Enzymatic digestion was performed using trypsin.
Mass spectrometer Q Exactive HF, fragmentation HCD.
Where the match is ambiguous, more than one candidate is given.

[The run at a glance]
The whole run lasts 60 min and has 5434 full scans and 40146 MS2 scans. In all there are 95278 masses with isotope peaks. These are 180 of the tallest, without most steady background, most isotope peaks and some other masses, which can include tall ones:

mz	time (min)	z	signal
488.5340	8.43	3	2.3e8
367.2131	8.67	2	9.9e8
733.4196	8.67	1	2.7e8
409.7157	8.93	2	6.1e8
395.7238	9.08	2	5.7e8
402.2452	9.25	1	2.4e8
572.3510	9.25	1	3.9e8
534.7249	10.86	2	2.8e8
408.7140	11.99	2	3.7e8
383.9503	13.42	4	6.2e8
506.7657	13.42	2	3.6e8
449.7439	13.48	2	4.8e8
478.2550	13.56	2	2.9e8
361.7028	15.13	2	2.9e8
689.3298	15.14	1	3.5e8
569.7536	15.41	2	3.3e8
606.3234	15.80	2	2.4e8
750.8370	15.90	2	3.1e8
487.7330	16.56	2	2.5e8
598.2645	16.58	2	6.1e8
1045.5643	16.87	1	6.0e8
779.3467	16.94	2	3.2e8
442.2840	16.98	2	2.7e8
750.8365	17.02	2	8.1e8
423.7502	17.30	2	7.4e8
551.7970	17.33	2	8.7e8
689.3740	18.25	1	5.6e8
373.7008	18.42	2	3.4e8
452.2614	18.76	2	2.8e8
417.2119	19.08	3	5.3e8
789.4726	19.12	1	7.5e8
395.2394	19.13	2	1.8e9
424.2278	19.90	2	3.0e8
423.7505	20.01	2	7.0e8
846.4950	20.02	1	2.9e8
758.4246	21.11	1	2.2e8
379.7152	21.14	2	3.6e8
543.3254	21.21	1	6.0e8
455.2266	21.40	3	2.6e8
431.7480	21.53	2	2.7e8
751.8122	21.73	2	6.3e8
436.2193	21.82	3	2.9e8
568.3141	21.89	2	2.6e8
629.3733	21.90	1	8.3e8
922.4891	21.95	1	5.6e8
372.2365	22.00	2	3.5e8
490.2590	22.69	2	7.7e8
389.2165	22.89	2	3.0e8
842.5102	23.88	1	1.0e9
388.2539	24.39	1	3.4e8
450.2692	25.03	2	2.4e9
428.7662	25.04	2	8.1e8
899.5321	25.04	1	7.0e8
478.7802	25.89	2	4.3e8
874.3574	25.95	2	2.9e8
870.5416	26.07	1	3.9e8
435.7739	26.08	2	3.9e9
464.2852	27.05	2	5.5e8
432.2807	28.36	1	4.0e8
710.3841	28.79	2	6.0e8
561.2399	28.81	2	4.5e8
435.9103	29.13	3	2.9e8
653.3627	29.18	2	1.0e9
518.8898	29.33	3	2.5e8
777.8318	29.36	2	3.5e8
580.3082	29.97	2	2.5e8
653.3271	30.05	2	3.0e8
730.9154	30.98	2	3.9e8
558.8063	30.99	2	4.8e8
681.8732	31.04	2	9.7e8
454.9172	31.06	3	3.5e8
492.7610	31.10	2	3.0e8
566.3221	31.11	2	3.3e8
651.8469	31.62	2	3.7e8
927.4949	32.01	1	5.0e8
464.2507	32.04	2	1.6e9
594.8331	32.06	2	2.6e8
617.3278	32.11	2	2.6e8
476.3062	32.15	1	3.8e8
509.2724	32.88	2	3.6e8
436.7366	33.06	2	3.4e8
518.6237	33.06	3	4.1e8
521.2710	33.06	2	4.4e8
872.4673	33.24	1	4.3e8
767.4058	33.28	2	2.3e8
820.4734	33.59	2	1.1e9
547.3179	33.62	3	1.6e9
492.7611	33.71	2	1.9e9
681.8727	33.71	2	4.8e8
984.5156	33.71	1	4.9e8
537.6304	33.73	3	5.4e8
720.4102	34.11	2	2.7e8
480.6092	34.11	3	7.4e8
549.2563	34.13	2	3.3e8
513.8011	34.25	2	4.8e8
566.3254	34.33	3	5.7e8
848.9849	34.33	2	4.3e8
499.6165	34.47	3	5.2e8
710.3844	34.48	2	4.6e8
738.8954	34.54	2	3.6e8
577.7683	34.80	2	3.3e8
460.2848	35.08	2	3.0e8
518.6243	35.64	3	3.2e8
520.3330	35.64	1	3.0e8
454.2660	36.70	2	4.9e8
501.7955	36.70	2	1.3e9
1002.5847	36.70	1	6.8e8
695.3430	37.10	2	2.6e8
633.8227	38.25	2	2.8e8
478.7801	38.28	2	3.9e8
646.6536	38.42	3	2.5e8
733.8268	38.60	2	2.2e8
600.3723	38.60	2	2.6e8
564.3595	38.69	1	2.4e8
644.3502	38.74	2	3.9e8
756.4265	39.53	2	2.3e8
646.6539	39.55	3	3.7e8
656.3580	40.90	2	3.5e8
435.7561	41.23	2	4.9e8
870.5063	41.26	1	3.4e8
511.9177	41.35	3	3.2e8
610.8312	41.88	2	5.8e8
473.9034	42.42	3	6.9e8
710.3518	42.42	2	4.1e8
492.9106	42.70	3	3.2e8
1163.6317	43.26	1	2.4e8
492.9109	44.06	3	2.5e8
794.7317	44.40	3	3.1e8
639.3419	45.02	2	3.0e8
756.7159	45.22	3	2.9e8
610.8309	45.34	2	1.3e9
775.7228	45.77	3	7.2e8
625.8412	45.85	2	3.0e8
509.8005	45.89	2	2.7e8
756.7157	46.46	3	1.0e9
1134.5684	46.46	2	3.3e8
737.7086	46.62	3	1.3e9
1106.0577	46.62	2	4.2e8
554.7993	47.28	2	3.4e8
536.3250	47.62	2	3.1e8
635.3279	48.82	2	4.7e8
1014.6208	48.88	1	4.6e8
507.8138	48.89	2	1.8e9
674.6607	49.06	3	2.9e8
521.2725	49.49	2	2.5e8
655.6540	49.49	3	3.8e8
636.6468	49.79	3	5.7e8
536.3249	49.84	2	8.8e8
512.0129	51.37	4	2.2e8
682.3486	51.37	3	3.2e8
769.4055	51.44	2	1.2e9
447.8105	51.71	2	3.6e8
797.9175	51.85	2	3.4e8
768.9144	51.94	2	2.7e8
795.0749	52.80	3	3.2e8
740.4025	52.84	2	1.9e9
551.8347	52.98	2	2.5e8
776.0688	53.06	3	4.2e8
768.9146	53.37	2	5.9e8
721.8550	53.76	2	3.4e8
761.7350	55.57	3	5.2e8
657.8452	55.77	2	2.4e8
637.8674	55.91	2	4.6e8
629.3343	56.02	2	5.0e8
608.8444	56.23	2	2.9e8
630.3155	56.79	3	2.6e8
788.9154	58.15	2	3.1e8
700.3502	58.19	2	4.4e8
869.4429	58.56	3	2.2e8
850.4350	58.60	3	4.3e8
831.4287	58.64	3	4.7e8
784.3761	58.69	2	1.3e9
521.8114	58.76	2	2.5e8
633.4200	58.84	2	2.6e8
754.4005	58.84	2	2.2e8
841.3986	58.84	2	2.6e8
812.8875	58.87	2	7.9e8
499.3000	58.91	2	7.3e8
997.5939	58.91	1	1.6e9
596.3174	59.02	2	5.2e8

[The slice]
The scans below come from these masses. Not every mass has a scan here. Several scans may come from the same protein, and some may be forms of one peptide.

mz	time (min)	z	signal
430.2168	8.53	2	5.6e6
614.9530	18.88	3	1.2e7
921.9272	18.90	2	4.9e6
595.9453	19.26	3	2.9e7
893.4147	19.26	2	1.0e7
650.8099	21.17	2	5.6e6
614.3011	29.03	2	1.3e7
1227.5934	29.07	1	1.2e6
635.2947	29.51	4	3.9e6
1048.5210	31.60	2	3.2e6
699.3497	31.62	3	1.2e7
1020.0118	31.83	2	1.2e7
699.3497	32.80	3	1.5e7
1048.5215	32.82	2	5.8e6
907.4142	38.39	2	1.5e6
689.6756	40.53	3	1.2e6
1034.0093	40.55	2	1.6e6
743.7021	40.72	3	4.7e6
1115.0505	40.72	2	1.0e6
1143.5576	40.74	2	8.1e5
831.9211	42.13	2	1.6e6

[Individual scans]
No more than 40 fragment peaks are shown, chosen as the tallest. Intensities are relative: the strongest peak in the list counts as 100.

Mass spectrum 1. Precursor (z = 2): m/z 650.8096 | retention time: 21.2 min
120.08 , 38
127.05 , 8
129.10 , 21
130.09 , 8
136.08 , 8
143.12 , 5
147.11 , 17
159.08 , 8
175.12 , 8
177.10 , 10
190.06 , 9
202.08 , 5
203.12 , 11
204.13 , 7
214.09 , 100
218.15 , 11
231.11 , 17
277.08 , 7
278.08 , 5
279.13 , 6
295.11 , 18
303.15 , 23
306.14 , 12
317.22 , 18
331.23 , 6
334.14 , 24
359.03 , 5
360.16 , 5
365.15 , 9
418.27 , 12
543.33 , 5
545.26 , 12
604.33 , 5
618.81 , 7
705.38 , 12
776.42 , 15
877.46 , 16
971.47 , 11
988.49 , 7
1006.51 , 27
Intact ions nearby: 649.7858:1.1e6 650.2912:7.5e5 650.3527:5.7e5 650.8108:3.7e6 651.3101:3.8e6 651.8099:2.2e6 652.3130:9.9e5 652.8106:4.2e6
Ion assignments:
147.11 → y1 +K
218.15 → y2 +A
331.23 → y3 +L
418.27 → y4 +S
604.33 → y5 +E[+57.0215]
705.38 → y6 +T
776.42 → y7 +A
877.46 → y8 +T
1006.51 → y9 +E
295.11 → b2 +FM[+15.9949]
129.10 → y1-H2O
130.09 → y1-NH3
988.49 → y9-H2O
231.11 → b2-CH4SO
618.81 → parent-CH4SO++
120.08 → F immonium
Likeliest peptide: FM[+15.9949]ETATE[+57.0215]SLAK
Est. probability: 0.90

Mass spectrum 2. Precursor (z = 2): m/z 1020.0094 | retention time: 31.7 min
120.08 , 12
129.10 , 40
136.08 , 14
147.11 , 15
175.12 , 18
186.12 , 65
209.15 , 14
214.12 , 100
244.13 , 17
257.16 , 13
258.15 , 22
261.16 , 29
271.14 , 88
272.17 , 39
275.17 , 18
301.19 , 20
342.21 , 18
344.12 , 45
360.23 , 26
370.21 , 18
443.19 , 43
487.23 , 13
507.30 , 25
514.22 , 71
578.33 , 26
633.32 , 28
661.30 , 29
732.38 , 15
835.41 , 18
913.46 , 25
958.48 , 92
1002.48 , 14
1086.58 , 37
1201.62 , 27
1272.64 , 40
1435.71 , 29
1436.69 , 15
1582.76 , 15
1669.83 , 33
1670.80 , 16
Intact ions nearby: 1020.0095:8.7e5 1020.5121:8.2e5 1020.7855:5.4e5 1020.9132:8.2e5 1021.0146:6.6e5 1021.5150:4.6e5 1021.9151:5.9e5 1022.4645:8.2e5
Ion assignments:
147.11 → y1 +K
275.17 → y2 +Q
633.32 → y5 +TQE
732.38 → y6 +V
958.48 → y8 +PE
1086.58 → y9 +K
1272.64 → y11 +AD
1435.71 → y12 +Y
1582.76 → y13 +F
835.41 → y14++ +S
913.46 → y16++ +GV
214.12 → b2 +NV
271.14 → b3 +G
370.21 → b4 +V
129.10 → y1-H2O
257.16 → y2-H2O
258.15 → y2-NH3
186.12 → a2
342.21 → a4
244.13 → int. DK
120.08 → F immonium
136.08 → Y immonium
Likeliest peptide: NVGVSFYADKPEVTQEQK
Est. probability: 0.99

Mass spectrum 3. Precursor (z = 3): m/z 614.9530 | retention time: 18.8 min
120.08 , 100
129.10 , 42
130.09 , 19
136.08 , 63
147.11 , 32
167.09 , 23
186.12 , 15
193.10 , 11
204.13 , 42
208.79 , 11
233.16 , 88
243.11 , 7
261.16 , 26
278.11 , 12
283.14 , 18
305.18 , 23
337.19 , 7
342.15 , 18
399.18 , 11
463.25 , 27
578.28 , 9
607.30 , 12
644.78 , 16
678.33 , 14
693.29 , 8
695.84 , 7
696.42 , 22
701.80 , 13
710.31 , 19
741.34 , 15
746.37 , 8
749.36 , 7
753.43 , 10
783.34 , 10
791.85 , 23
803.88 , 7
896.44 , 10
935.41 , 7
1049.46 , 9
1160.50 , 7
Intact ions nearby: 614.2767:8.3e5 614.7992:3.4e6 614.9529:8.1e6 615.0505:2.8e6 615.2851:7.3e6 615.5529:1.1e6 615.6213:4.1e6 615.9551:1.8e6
Ion assignments:
147.11 → y1 +K
204.13 → y2 +G
305.18 → y3 +T
463.25 → y5 +GT
578.28 → y6 +D
741.34 → y7 +Y
935.41 → y8 +H[+57.0215]
1049.46 → y9 +N
710.31 → y12++ +NQQ
791.85 → y13++ +Y
261.16 → b2 +IF
129.10 → y1-H2O
130.09 → y1-NH3
186.12 → y2-H2O
1160.50 → y10-NH3
644.78 → y11-NH3++
701.80 → y12-NH3++
783.34 → y13-NH3++
233.16 → a2
243.11 → int. NQ
278.11 → int. YN
120.08 → F immonium
136.08 → Y immonium
Likeliest peptide: IFYNQQNH[+57.0215]YDGTTGK
Est. probability: 0.90

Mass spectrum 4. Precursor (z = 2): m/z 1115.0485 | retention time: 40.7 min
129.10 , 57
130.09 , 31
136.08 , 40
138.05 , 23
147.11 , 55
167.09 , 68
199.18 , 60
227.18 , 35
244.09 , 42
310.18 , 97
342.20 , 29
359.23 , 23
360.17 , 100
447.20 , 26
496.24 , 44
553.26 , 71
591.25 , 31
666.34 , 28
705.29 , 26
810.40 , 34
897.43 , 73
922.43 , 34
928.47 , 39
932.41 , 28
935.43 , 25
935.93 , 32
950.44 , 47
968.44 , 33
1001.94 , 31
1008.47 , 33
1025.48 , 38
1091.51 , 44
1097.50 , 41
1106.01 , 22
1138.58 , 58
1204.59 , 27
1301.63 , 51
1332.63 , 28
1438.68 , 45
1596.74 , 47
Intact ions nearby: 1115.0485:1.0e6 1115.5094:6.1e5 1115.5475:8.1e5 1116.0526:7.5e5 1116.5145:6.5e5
Ion assignments:
147.11 → y1 +K
310.18 → y2 +Y
496.24 → y4 +GE
553.26 → y5 +G
666.34 → y6 +L
810.40 → y8 +GS
897.43 → y9 +S
1025.48 → y10 +Q
1138.58 → y11 +L
1301.63 → y12 +Y
1438.68 → y13 +H
1596.74 → y15 +GT
227.18 → b2 +LI
342.20 → b3 +D
928.47 → b8
1091.51 → b9 +Y
1204.59 → b10 +L
1332.63 → b11 +Q
129.10 → y1-H2O
130.09 → y1-NH3
1008.47 → y10-NH3
935.43 → y17-H2O++
935.93 → y17-NH3++
199.18 → a2
244.09 → int. DQ
136.08 → Y immonium
Likeliest peptide: LIDQYGTHYLQSGSLGGEYK
Est. probability: 0.99

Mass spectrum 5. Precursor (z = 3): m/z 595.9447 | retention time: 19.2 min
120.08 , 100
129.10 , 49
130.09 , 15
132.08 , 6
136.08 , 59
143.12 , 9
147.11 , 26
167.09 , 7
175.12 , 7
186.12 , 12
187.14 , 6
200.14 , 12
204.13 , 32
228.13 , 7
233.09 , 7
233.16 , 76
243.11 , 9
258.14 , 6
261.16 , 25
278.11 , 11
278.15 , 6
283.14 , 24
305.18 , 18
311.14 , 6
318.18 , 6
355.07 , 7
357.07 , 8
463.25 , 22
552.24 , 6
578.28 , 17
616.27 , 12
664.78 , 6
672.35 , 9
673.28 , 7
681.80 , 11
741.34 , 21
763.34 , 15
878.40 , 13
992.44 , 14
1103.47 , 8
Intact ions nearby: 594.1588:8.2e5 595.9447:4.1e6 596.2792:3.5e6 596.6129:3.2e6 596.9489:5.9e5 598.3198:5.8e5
Relative to scan 3, this peptide measures about 57.02 Da lighter. Shared peaks include that scan's b2, y1, y2, y3, y5, y6 and y7. Shifted by that mass, divided by the ion's charge: scan 3's y8 to 878.40, y9 to 992.44, y12++ to 681.80, y13++ to 763.34.
Ion assignments:
147.11 → y1 +K
204.13 → y2 +G
305.18 → y3 +T
463.25 → y5 +GT
578.28 → y6 +D
741.34 → y7 +Y
878.40 → y8 +H
992.44 → y9 +N
681.80 → y12++ +NQQ
763.34 → y13++ +Y
261.16 → b2 +IF
129.10 → y1-H2O
130.09 → y1-NH3
186.12 → y2-H2O
1103.47 → y10-NH3
552.24 → y10-NH3++
616.27 → y11-NH3++
233.16 → a2
243.11 → int. NQ
278.11 → int. YN
283.14 → int. FY-CO
311.14 → int. FY
120.08 → F immonium
136.08 → Y immonium
Likeliest peptide: IFYNQQNHYDGTTGK
Est. probability: 0.99

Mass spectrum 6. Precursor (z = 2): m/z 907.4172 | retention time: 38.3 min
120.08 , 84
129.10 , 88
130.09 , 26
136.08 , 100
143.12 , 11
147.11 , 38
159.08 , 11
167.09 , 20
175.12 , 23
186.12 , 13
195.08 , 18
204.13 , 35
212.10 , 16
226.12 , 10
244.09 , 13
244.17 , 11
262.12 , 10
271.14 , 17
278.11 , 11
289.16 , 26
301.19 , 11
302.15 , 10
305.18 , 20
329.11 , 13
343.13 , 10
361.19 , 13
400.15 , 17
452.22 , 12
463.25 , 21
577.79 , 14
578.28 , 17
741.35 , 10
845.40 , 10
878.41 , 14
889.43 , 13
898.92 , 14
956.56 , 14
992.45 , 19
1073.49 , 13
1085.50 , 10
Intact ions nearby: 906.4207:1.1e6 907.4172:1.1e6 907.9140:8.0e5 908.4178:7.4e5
Relative to scan 5, this peptide measures about 28.01 Da heavier. Recurring here: that scan's y1, y2, y3, y5, y6, y7, y8 and y9.
Ion assignments:
147.11 → y1 +K
204.13 → y2 +G
305.18 → y3 +T
463.25 → y5 +GT
578.28 → y6 +D
741.35 → y7 +Y
878.41 → y8 +H
992.45 → y9 +N
289.16 → b2 +[+27.9949]-IF
452.22 → b3 +Y
1073.49 → b8
129.10 → y1-H2O
130.09 → y1-NH3
186.12 → y2-H2O
271.14 → b2-H2O
159.08 → int. GT
278.11 → int. YN
120.08 → F immonium
136.08 → Y immonium
Likeliest peptide: [+27.9949]-IFYNQQNHYDGTTGK
Est. probability: 0.90

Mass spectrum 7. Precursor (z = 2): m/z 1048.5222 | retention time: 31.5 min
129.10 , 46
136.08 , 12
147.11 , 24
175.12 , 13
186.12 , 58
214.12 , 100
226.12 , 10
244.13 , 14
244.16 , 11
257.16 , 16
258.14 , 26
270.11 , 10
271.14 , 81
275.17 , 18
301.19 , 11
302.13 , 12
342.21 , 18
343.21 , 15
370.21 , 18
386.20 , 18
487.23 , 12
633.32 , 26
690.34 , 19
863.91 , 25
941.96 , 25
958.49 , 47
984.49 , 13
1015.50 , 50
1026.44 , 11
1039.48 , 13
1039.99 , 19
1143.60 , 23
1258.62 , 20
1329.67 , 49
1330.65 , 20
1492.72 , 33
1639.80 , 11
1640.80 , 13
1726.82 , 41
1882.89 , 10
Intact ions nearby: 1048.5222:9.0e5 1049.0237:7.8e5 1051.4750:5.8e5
Against scan 2, this peptide measures about 57.03 Da heavier. Shared peaks include that scan's b2, b3, b4, y1, y2 and y5. Moved by the same mass: that scan's y8 to 1015.50, y9 to 1143.60, y11 to 1329.67, y12 to 1492.72, y13 to 1639.80.
Ion assignments:
147.11 → y1 +K
275.17 → y2 +Q
633.32 → y5 +TQE
1015.50 → y8 +PE[+57.0215]V
1143.60 → y9 +K
1258.62 → y10 +D
1329.67 → y11 +A
1492.72 → y12 +Y
1639.80 → y13 +F
1726.82 → y14 +S
863.91 → y14++
1882.89 → y16 +GV
941.96 → y16++
214.12 → b2 +NV
271.14 → b3 +G
370.21 → b4 +V
129.10 → y1-H2O
257.16 → y2-H2O
258.14 → y2-NH3
386.20 → y3-H2O
186.12 → a2
342.21 → a4
1039.99 → parent-NH3++
244.13 → int. DK
136.08 → Y immonium
1640.80 → y13 13C
Likeliest peptide: NVGVSFYADKPE[+57.0215]VTQEQK
Est. probability: 0.50
Not ruled out: NVGVSFYADKPEVTQE[+57.0215]QK (0.15)
Same sequence; the site is what is uncertain.

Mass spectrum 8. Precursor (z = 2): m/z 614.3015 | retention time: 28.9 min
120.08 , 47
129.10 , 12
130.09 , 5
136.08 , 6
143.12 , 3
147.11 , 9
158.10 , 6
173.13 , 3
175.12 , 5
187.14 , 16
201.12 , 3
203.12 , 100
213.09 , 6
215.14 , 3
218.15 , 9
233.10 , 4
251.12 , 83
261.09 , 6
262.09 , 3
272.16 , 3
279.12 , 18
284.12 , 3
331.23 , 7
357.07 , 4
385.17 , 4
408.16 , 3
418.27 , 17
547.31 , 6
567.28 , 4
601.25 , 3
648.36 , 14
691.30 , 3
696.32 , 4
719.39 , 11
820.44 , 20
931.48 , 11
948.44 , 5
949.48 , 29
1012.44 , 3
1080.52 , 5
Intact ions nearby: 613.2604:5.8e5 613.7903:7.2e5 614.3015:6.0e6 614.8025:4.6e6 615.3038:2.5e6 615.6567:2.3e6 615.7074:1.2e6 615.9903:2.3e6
Against scan 1, the neutral mass is about 73.02 Da lighter. Shared peaks include that scan's y1, y2, y3 and y4.
Ion assignments:
147.11 → y1 +K
218.15 → y2 +A
331.23 → y3 +L
418.27 → y4 +S
547.31 → y5 +E
648.36 → y6 +T
719.39 → y7 +A
820.44 → y8 +T
949.48 → y9 +E
1080.52 → y10 +M
279.12 → b2 +FM
408.16 → b3 +E
129.10 → y1-H2O
130.09 → y1-NH3
201.12 → y2-NH3
931.48 → y9-H2O
251.12 → a2
233.10 → int. ME-CO
261.09 → int. ME
120.08 → F immonium
Likeliest peptide: FMETATESLAK
Est. probability: 0.99

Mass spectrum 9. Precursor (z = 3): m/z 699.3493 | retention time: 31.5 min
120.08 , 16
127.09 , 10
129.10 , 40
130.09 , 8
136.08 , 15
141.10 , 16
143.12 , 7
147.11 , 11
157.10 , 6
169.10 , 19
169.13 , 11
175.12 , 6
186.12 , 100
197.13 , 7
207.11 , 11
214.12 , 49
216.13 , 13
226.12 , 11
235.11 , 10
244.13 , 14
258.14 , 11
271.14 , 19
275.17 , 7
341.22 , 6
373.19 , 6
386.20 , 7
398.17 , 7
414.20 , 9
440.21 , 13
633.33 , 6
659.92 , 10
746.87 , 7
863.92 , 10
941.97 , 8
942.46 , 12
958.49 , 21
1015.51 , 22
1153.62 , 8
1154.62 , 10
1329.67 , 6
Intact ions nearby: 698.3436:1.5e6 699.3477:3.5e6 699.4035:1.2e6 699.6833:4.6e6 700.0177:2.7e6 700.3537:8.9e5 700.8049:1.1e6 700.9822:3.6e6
Ion assignments:
147.11 → y1 +K
275.17 → y2 +Q
633.33 → y5 +TQE
958.49 → y8 +PEV
1329.67 → y11 +AD[+57.0215]K
746.87 → y12++ +Y
863.92 → y14++ +SF
941.97 → y16++ +GV
214.12 → b2 +NV
271.14 → b3 +G
129.10 → y1-H2O
130.09 → y1-NH3
258.14 → y2-NH3
386.20 → y3-H2O
440.21 → b5-NH3
186.12 → a2
157.10 → int. VG
207.11 → int. SF-CO
226.12 → int. GVS-H2O
235.11 → int. SF
244.13 → int. GVS
120.08 → F immonium
136.08 → Y immonium
942.46 → y16++ 13C
Likeliest peptide: NVGVSFYAD[+57.0215]KPEVTQEQK
Est. probability: 0.35
Not ruled out: NVGVSFYADKPE[+57.0215]VTQEQK (0.30); NVGVSFYADK[+57.0215]PEVTQEQK (0.05)
Same sequence; the site is what is uncertain.

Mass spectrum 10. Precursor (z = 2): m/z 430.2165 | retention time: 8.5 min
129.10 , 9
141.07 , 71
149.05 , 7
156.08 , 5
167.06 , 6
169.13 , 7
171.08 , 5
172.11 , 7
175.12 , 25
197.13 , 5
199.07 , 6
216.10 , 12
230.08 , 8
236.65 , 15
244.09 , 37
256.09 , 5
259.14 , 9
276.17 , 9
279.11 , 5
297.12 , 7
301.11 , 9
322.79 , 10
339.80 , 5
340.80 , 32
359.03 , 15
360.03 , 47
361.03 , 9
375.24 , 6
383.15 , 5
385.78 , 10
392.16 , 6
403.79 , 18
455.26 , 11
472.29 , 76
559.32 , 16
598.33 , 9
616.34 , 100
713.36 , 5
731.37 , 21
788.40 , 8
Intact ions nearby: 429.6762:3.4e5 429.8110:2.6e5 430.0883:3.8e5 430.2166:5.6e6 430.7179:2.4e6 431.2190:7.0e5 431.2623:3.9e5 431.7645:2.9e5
Ion assignments:
175.12 → y1 +R
276.17 → y2 +T
375.24 → y3 +V
472.29 → y4 +P
236.65 → y4++
559.32 → y5 +S
616.34 → y6 +G
731.37 → y7 +D
244.09 → b2 +[+57.0215]-AD
301.11 → b3 +G
259.14 → y2-NH3
455.26 → y4-NH3
598.33 → y6-H2O
713.36 → y7-H2O
216.10 → a2
169.13 → int. PV-CO
197.13 → int. PV
Likeliest peptide: [+57.0215]-ADGSPVTR
Est. probability: 0.75

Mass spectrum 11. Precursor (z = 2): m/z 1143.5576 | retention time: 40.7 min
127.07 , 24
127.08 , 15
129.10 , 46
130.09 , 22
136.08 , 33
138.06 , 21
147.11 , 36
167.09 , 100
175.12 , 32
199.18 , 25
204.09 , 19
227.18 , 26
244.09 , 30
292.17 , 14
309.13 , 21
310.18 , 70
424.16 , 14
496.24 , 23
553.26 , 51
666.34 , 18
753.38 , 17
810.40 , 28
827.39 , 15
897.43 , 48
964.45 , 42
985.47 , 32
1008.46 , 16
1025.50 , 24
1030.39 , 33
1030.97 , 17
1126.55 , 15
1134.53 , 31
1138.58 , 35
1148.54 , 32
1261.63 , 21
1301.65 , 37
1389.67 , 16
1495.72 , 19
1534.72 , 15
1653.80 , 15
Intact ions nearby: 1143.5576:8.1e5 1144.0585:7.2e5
Against scan 4, this peptide measures about 57.02 Da heavier. The peaks in common include scan 4's y4, y5, y6, y8, y9, y10, y11 and y12. Shifted by that mass: that scan's b8 to 985.47, b9 to 1148.54, b10 to 1261.63, b11 to 1389.67, y13 to 1495.72.
Ion assignments:
147.11 → y1 +K
310.18 → y2 +Y
496.24 → y4 +GE
553.26 → y5 +G
666.34 → y6 +L
753.38 → y7 +S
810.40 → y8 +G
897.43 → y9 +S
1025.50 → y10 +Q
1138.58 → y11 +L
1301.65 → y12 +Y
1495.72 → y13 +H[+57.0215]
1653.80 → y15 +GT
827.39 → y15++
227.18 → b2 +LI
985.47 → b8
1148.54 → b9 +Y
1261.63 → b10 +L
1389.67 → b11 +Q
129.10 → y1-H2O
130.09 → y1-NH3
292.17 → y2-H2O
1008.46 → y10-NH3
964.45 → y17-NH3++
199.18 → a2
244.09 → int. DQ
136.08 → Y immonium
Likeliest peptide: LIDQYGTH[+57.0215]YLQSGSLGGEYK
Est. probability: 0.90

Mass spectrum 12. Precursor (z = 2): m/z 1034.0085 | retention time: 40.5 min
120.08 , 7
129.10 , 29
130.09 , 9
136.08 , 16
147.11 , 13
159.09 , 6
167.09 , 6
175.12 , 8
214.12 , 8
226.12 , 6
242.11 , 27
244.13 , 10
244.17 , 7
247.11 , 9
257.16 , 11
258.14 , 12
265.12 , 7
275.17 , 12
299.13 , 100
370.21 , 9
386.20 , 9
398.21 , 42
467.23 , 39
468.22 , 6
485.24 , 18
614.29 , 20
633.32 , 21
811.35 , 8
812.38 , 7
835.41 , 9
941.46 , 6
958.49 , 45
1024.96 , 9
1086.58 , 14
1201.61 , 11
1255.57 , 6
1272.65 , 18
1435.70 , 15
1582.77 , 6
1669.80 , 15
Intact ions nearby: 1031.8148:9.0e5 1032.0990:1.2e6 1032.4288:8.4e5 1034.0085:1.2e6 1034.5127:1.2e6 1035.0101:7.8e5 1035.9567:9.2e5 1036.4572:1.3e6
Compared with scan 2, the neutral mass is about 28.00 Da heavier. Shared peaks include scan 2's y2, y5, y8, y9, y11, y12, y13 and y14++. Shifted by that mass: scan 2's b2 to 242.11, b3 to 299.13, b4 to 398.21.
Ion assignments:
147.11 → y1 +K
275.17 → y2 +Q
633.32 → y5 +TQE
958.49 → y8 +PEV
1086.58 → y9 +K
1201.61 → y10 +D
1272.65 → y11 +A
1435.70 → y12 +Y
1582.77 → y13 +F
1669.80 → y14 +S
835.41 → y14++
242.11 → b2 +[+27.9949]-NV
299.13 → b3 +G
398.21 → b4 +V
485.24 → b5 +S
129.10 → y1-H2O
130.09 → y1-NH3
257.16 → y2-H2O
258.14 → y2-NH3
386.20 → y3-H2O
941.46 → y8-NH3
467.23 → b5-H2O
614.29 → b6-H2O
214.12 → a2
370.21 → a4
244.13 → int. DK
120.08 → F immonium
136.08 → Y immonium
Likeliest peptide: [+27.9949]-NVGVSFYADKPEVTQEQK
Est. probability: 0.90

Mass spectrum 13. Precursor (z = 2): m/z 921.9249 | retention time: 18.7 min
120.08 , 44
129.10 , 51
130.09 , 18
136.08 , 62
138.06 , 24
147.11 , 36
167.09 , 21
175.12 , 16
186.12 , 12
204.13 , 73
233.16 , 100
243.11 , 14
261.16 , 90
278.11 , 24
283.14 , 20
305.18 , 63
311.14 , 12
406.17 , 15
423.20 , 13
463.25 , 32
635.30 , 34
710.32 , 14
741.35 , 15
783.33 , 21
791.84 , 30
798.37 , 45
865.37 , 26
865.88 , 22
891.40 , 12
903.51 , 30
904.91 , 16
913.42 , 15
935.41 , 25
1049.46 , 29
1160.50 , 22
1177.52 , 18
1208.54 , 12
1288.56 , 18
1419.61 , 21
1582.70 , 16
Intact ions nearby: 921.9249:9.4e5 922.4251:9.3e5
Same neutral mass as scan 3, in a different charge state and at about the same time. A modification may sit on another residue here, which would move the fragments between the two sites. Recurring here: scan 3's y1, y2, y3, y5, y8, y9, y12++ and y13++.
Ion assignments:
147.11 → y1 +K
204.13 → y2 +G
305.18 → y3 +T
463.25 → y5 +GT
635.30 → y6 +D[+57.0215]
798.37 → y7 +Y
935.41 → y8 +H
1049.46 → y9 +N
1177.52 → y10 +Q
1419.61 → y12 +NQ
710.32 → y12++
1582.70 → y13 +Y
791.84 → y13++
865.37 → y14++ +F
261.16 → b2 +IF
1208.54 → b9
129.10 → y1-H2O
130.09 → y1-NH3
186.12 → y2-H2O
1160.50 → y10-NH3
1288.56 → y11-NH3
783.33 → y13-NH3++
891.40 → b7-NH3
233.16 → a2
913.42 → parent-NH3++
243.11 → int. NQ
278.11 → int. YN
283.14 → int. FY-CO
311.14 → int. FY
406.17 → int. YNQ
120.08 → F immonium
136.08 → Y immonium
Likeliest peptide: IFYNQQNHYD[+57.0215]GTTGK
Est. probability: 0.75

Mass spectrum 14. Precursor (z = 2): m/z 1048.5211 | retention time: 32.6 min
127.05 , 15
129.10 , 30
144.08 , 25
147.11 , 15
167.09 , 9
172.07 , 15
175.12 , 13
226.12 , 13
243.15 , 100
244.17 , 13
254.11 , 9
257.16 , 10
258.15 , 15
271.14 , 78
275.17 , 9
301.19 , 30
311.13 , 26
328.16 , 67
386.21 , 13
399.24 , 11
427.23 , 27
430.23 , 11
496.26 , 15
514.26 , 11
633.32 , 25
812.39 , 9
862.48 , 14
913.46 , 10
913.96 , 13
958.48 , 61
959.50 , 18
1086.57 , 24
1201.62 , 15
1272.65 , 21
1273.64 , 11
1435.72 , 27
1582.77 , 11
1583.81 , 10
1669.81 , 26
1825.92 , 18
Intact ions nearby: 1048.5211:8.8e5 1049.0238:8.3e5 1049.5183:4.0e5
Relative to scan 2, this peptide measures about 57.02 Da heavier. Recurring here: that scan's y2, y5, y8, y9, y11, y12, y13 and y16++. Shifted by that mass: that scan's b2 to 271.14, b3 to 328.16, b4 to 427.23.
Ion assignments:
147.11 → y1 +K
275.17 → y2 +Q
633.32 → y5 +TQE
958.48 → y8 +PEV
1086.57 → y9 +K
1201.62 → y10 +D
1272.65 → y11 +A
1435.72 → y12 +Y
1582.77 → y13 +F
1669.81 → y14 +S
1825.92 → y16 +GV
913.46 → y16++
172.07 → b1 +[+57.0215]-N
271.14 → b2 +V
328.16 → b3 +G
427.23 → b4 +V
514.26 → b5 +S
129.10 → y1-H2O
257.16 → y2-H2O
258.15 → y2-NH3
386.21 → y3-H2O
254.11 → b2-NH3
311.13 → b3-NH3
496.26 → b5-H2O
144.08 → a1
243.15 → a2
399.24 → a4
913.96 → y16++ 13C
Likeliest peptide: [+57.0215]-NVGVSFYADKPEVTQEQK
Est. probability: 0.85

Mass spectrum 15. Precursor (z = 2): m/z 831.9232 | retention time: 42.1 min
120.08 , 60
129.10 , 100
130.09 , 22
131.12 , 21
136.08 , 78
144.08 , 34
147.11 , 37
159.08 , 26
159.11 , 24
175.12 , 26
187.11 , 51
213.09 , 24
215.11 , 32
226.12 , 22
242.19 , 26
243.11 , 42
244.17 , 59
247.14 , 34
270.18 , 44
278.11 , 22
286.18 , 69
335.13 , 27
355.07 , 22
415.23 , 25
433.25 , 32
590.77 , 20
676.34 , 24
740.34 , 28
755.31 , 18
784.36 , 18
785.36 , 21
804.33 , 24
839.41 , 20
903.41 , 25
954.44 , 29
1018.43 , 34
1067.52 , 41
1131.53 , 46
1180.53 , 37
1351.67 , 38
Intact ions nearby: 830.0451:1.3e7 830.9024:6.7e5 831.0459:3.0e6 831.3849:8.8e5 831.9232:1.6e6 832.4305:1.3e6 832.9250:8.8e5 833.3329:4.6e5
Ion assignments:
175.12 → y1 +R
804.33 → y7
903.41 → y8 +V
1018.43 → y9 +D
1131.53 → y10 +I
187.11 → b2 +SV
286.18 → b3 +V
433.25 → b4 +F
215.11 → y2-NH3
740.34 → y7-CH4SO
839.41 → y8-CH4SO
954.44 → y9-CH4SO
1067.52 → y10-CH4SO
415.23 → b4-H2O
159.11 → a2
120.08 → F immonium
Likeliest peptide: SVVFVIDVSGSM[+15.9949]H[+57.0215]GR
Est. probability: 0.70

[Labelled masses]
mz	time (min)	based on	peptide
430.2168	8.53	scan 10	[+57.0215]-ADGSPVTR (uncertain)
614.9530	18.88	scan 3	IFYNQQNH[+57.0215]YDGTTGK
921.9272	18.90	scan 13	IFYNQQNHYD[+57.0215]GTTGK (uncertain)
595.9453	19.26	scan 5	IFYNQQNHYDGTTGK
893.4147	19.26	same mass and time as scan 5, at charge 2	IFYNQQNHYDGTTGK
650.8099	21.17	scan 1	FM[+15.9949]ETATE[+57.0215]SLAK
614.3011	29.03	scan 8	FMETATESLAK
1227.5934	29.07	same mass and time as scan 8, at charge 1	FMETATESLAK
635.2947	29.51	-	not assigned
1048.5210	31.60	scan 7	NVGVSFYADKPE[+57.0215]VTQEQK (uncertain)
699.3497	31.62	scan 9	NVGVSFYAD[+57.0215]KPEVTQEQK (only a guess)
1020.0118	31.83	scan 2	NVGVSFYADKPEVTQEQK
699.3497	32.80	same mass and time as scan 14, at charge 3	[+57.0215]-NVGVSFYADKPEVTQEQK
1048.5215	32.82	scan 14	[+57.0215]-NVGVSFYADKPEVTQEQK
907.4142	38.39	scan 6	[+27.9949]-IFYNQQNHYDGTTGK
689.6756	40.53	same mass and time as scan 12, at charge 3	[+27.9949]-NVGVSFYADKPEVTQEQK
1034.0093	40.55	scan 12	[+27.9949]-NVGVSFYADKPEVTQEQK
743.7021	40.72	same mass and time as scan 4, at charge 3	LIDQYGTHYLQSGSLGGEYK
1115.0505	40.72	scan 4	LIDQYGTHYLQSGSLGGEYK
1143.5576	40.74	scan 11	LIDQYGTH[+57.0215]YLQSGSLGGEYK
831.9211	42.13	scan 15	SVVFVIDVSGSM[+15.9949]H[+57.0215]GR (uncertain)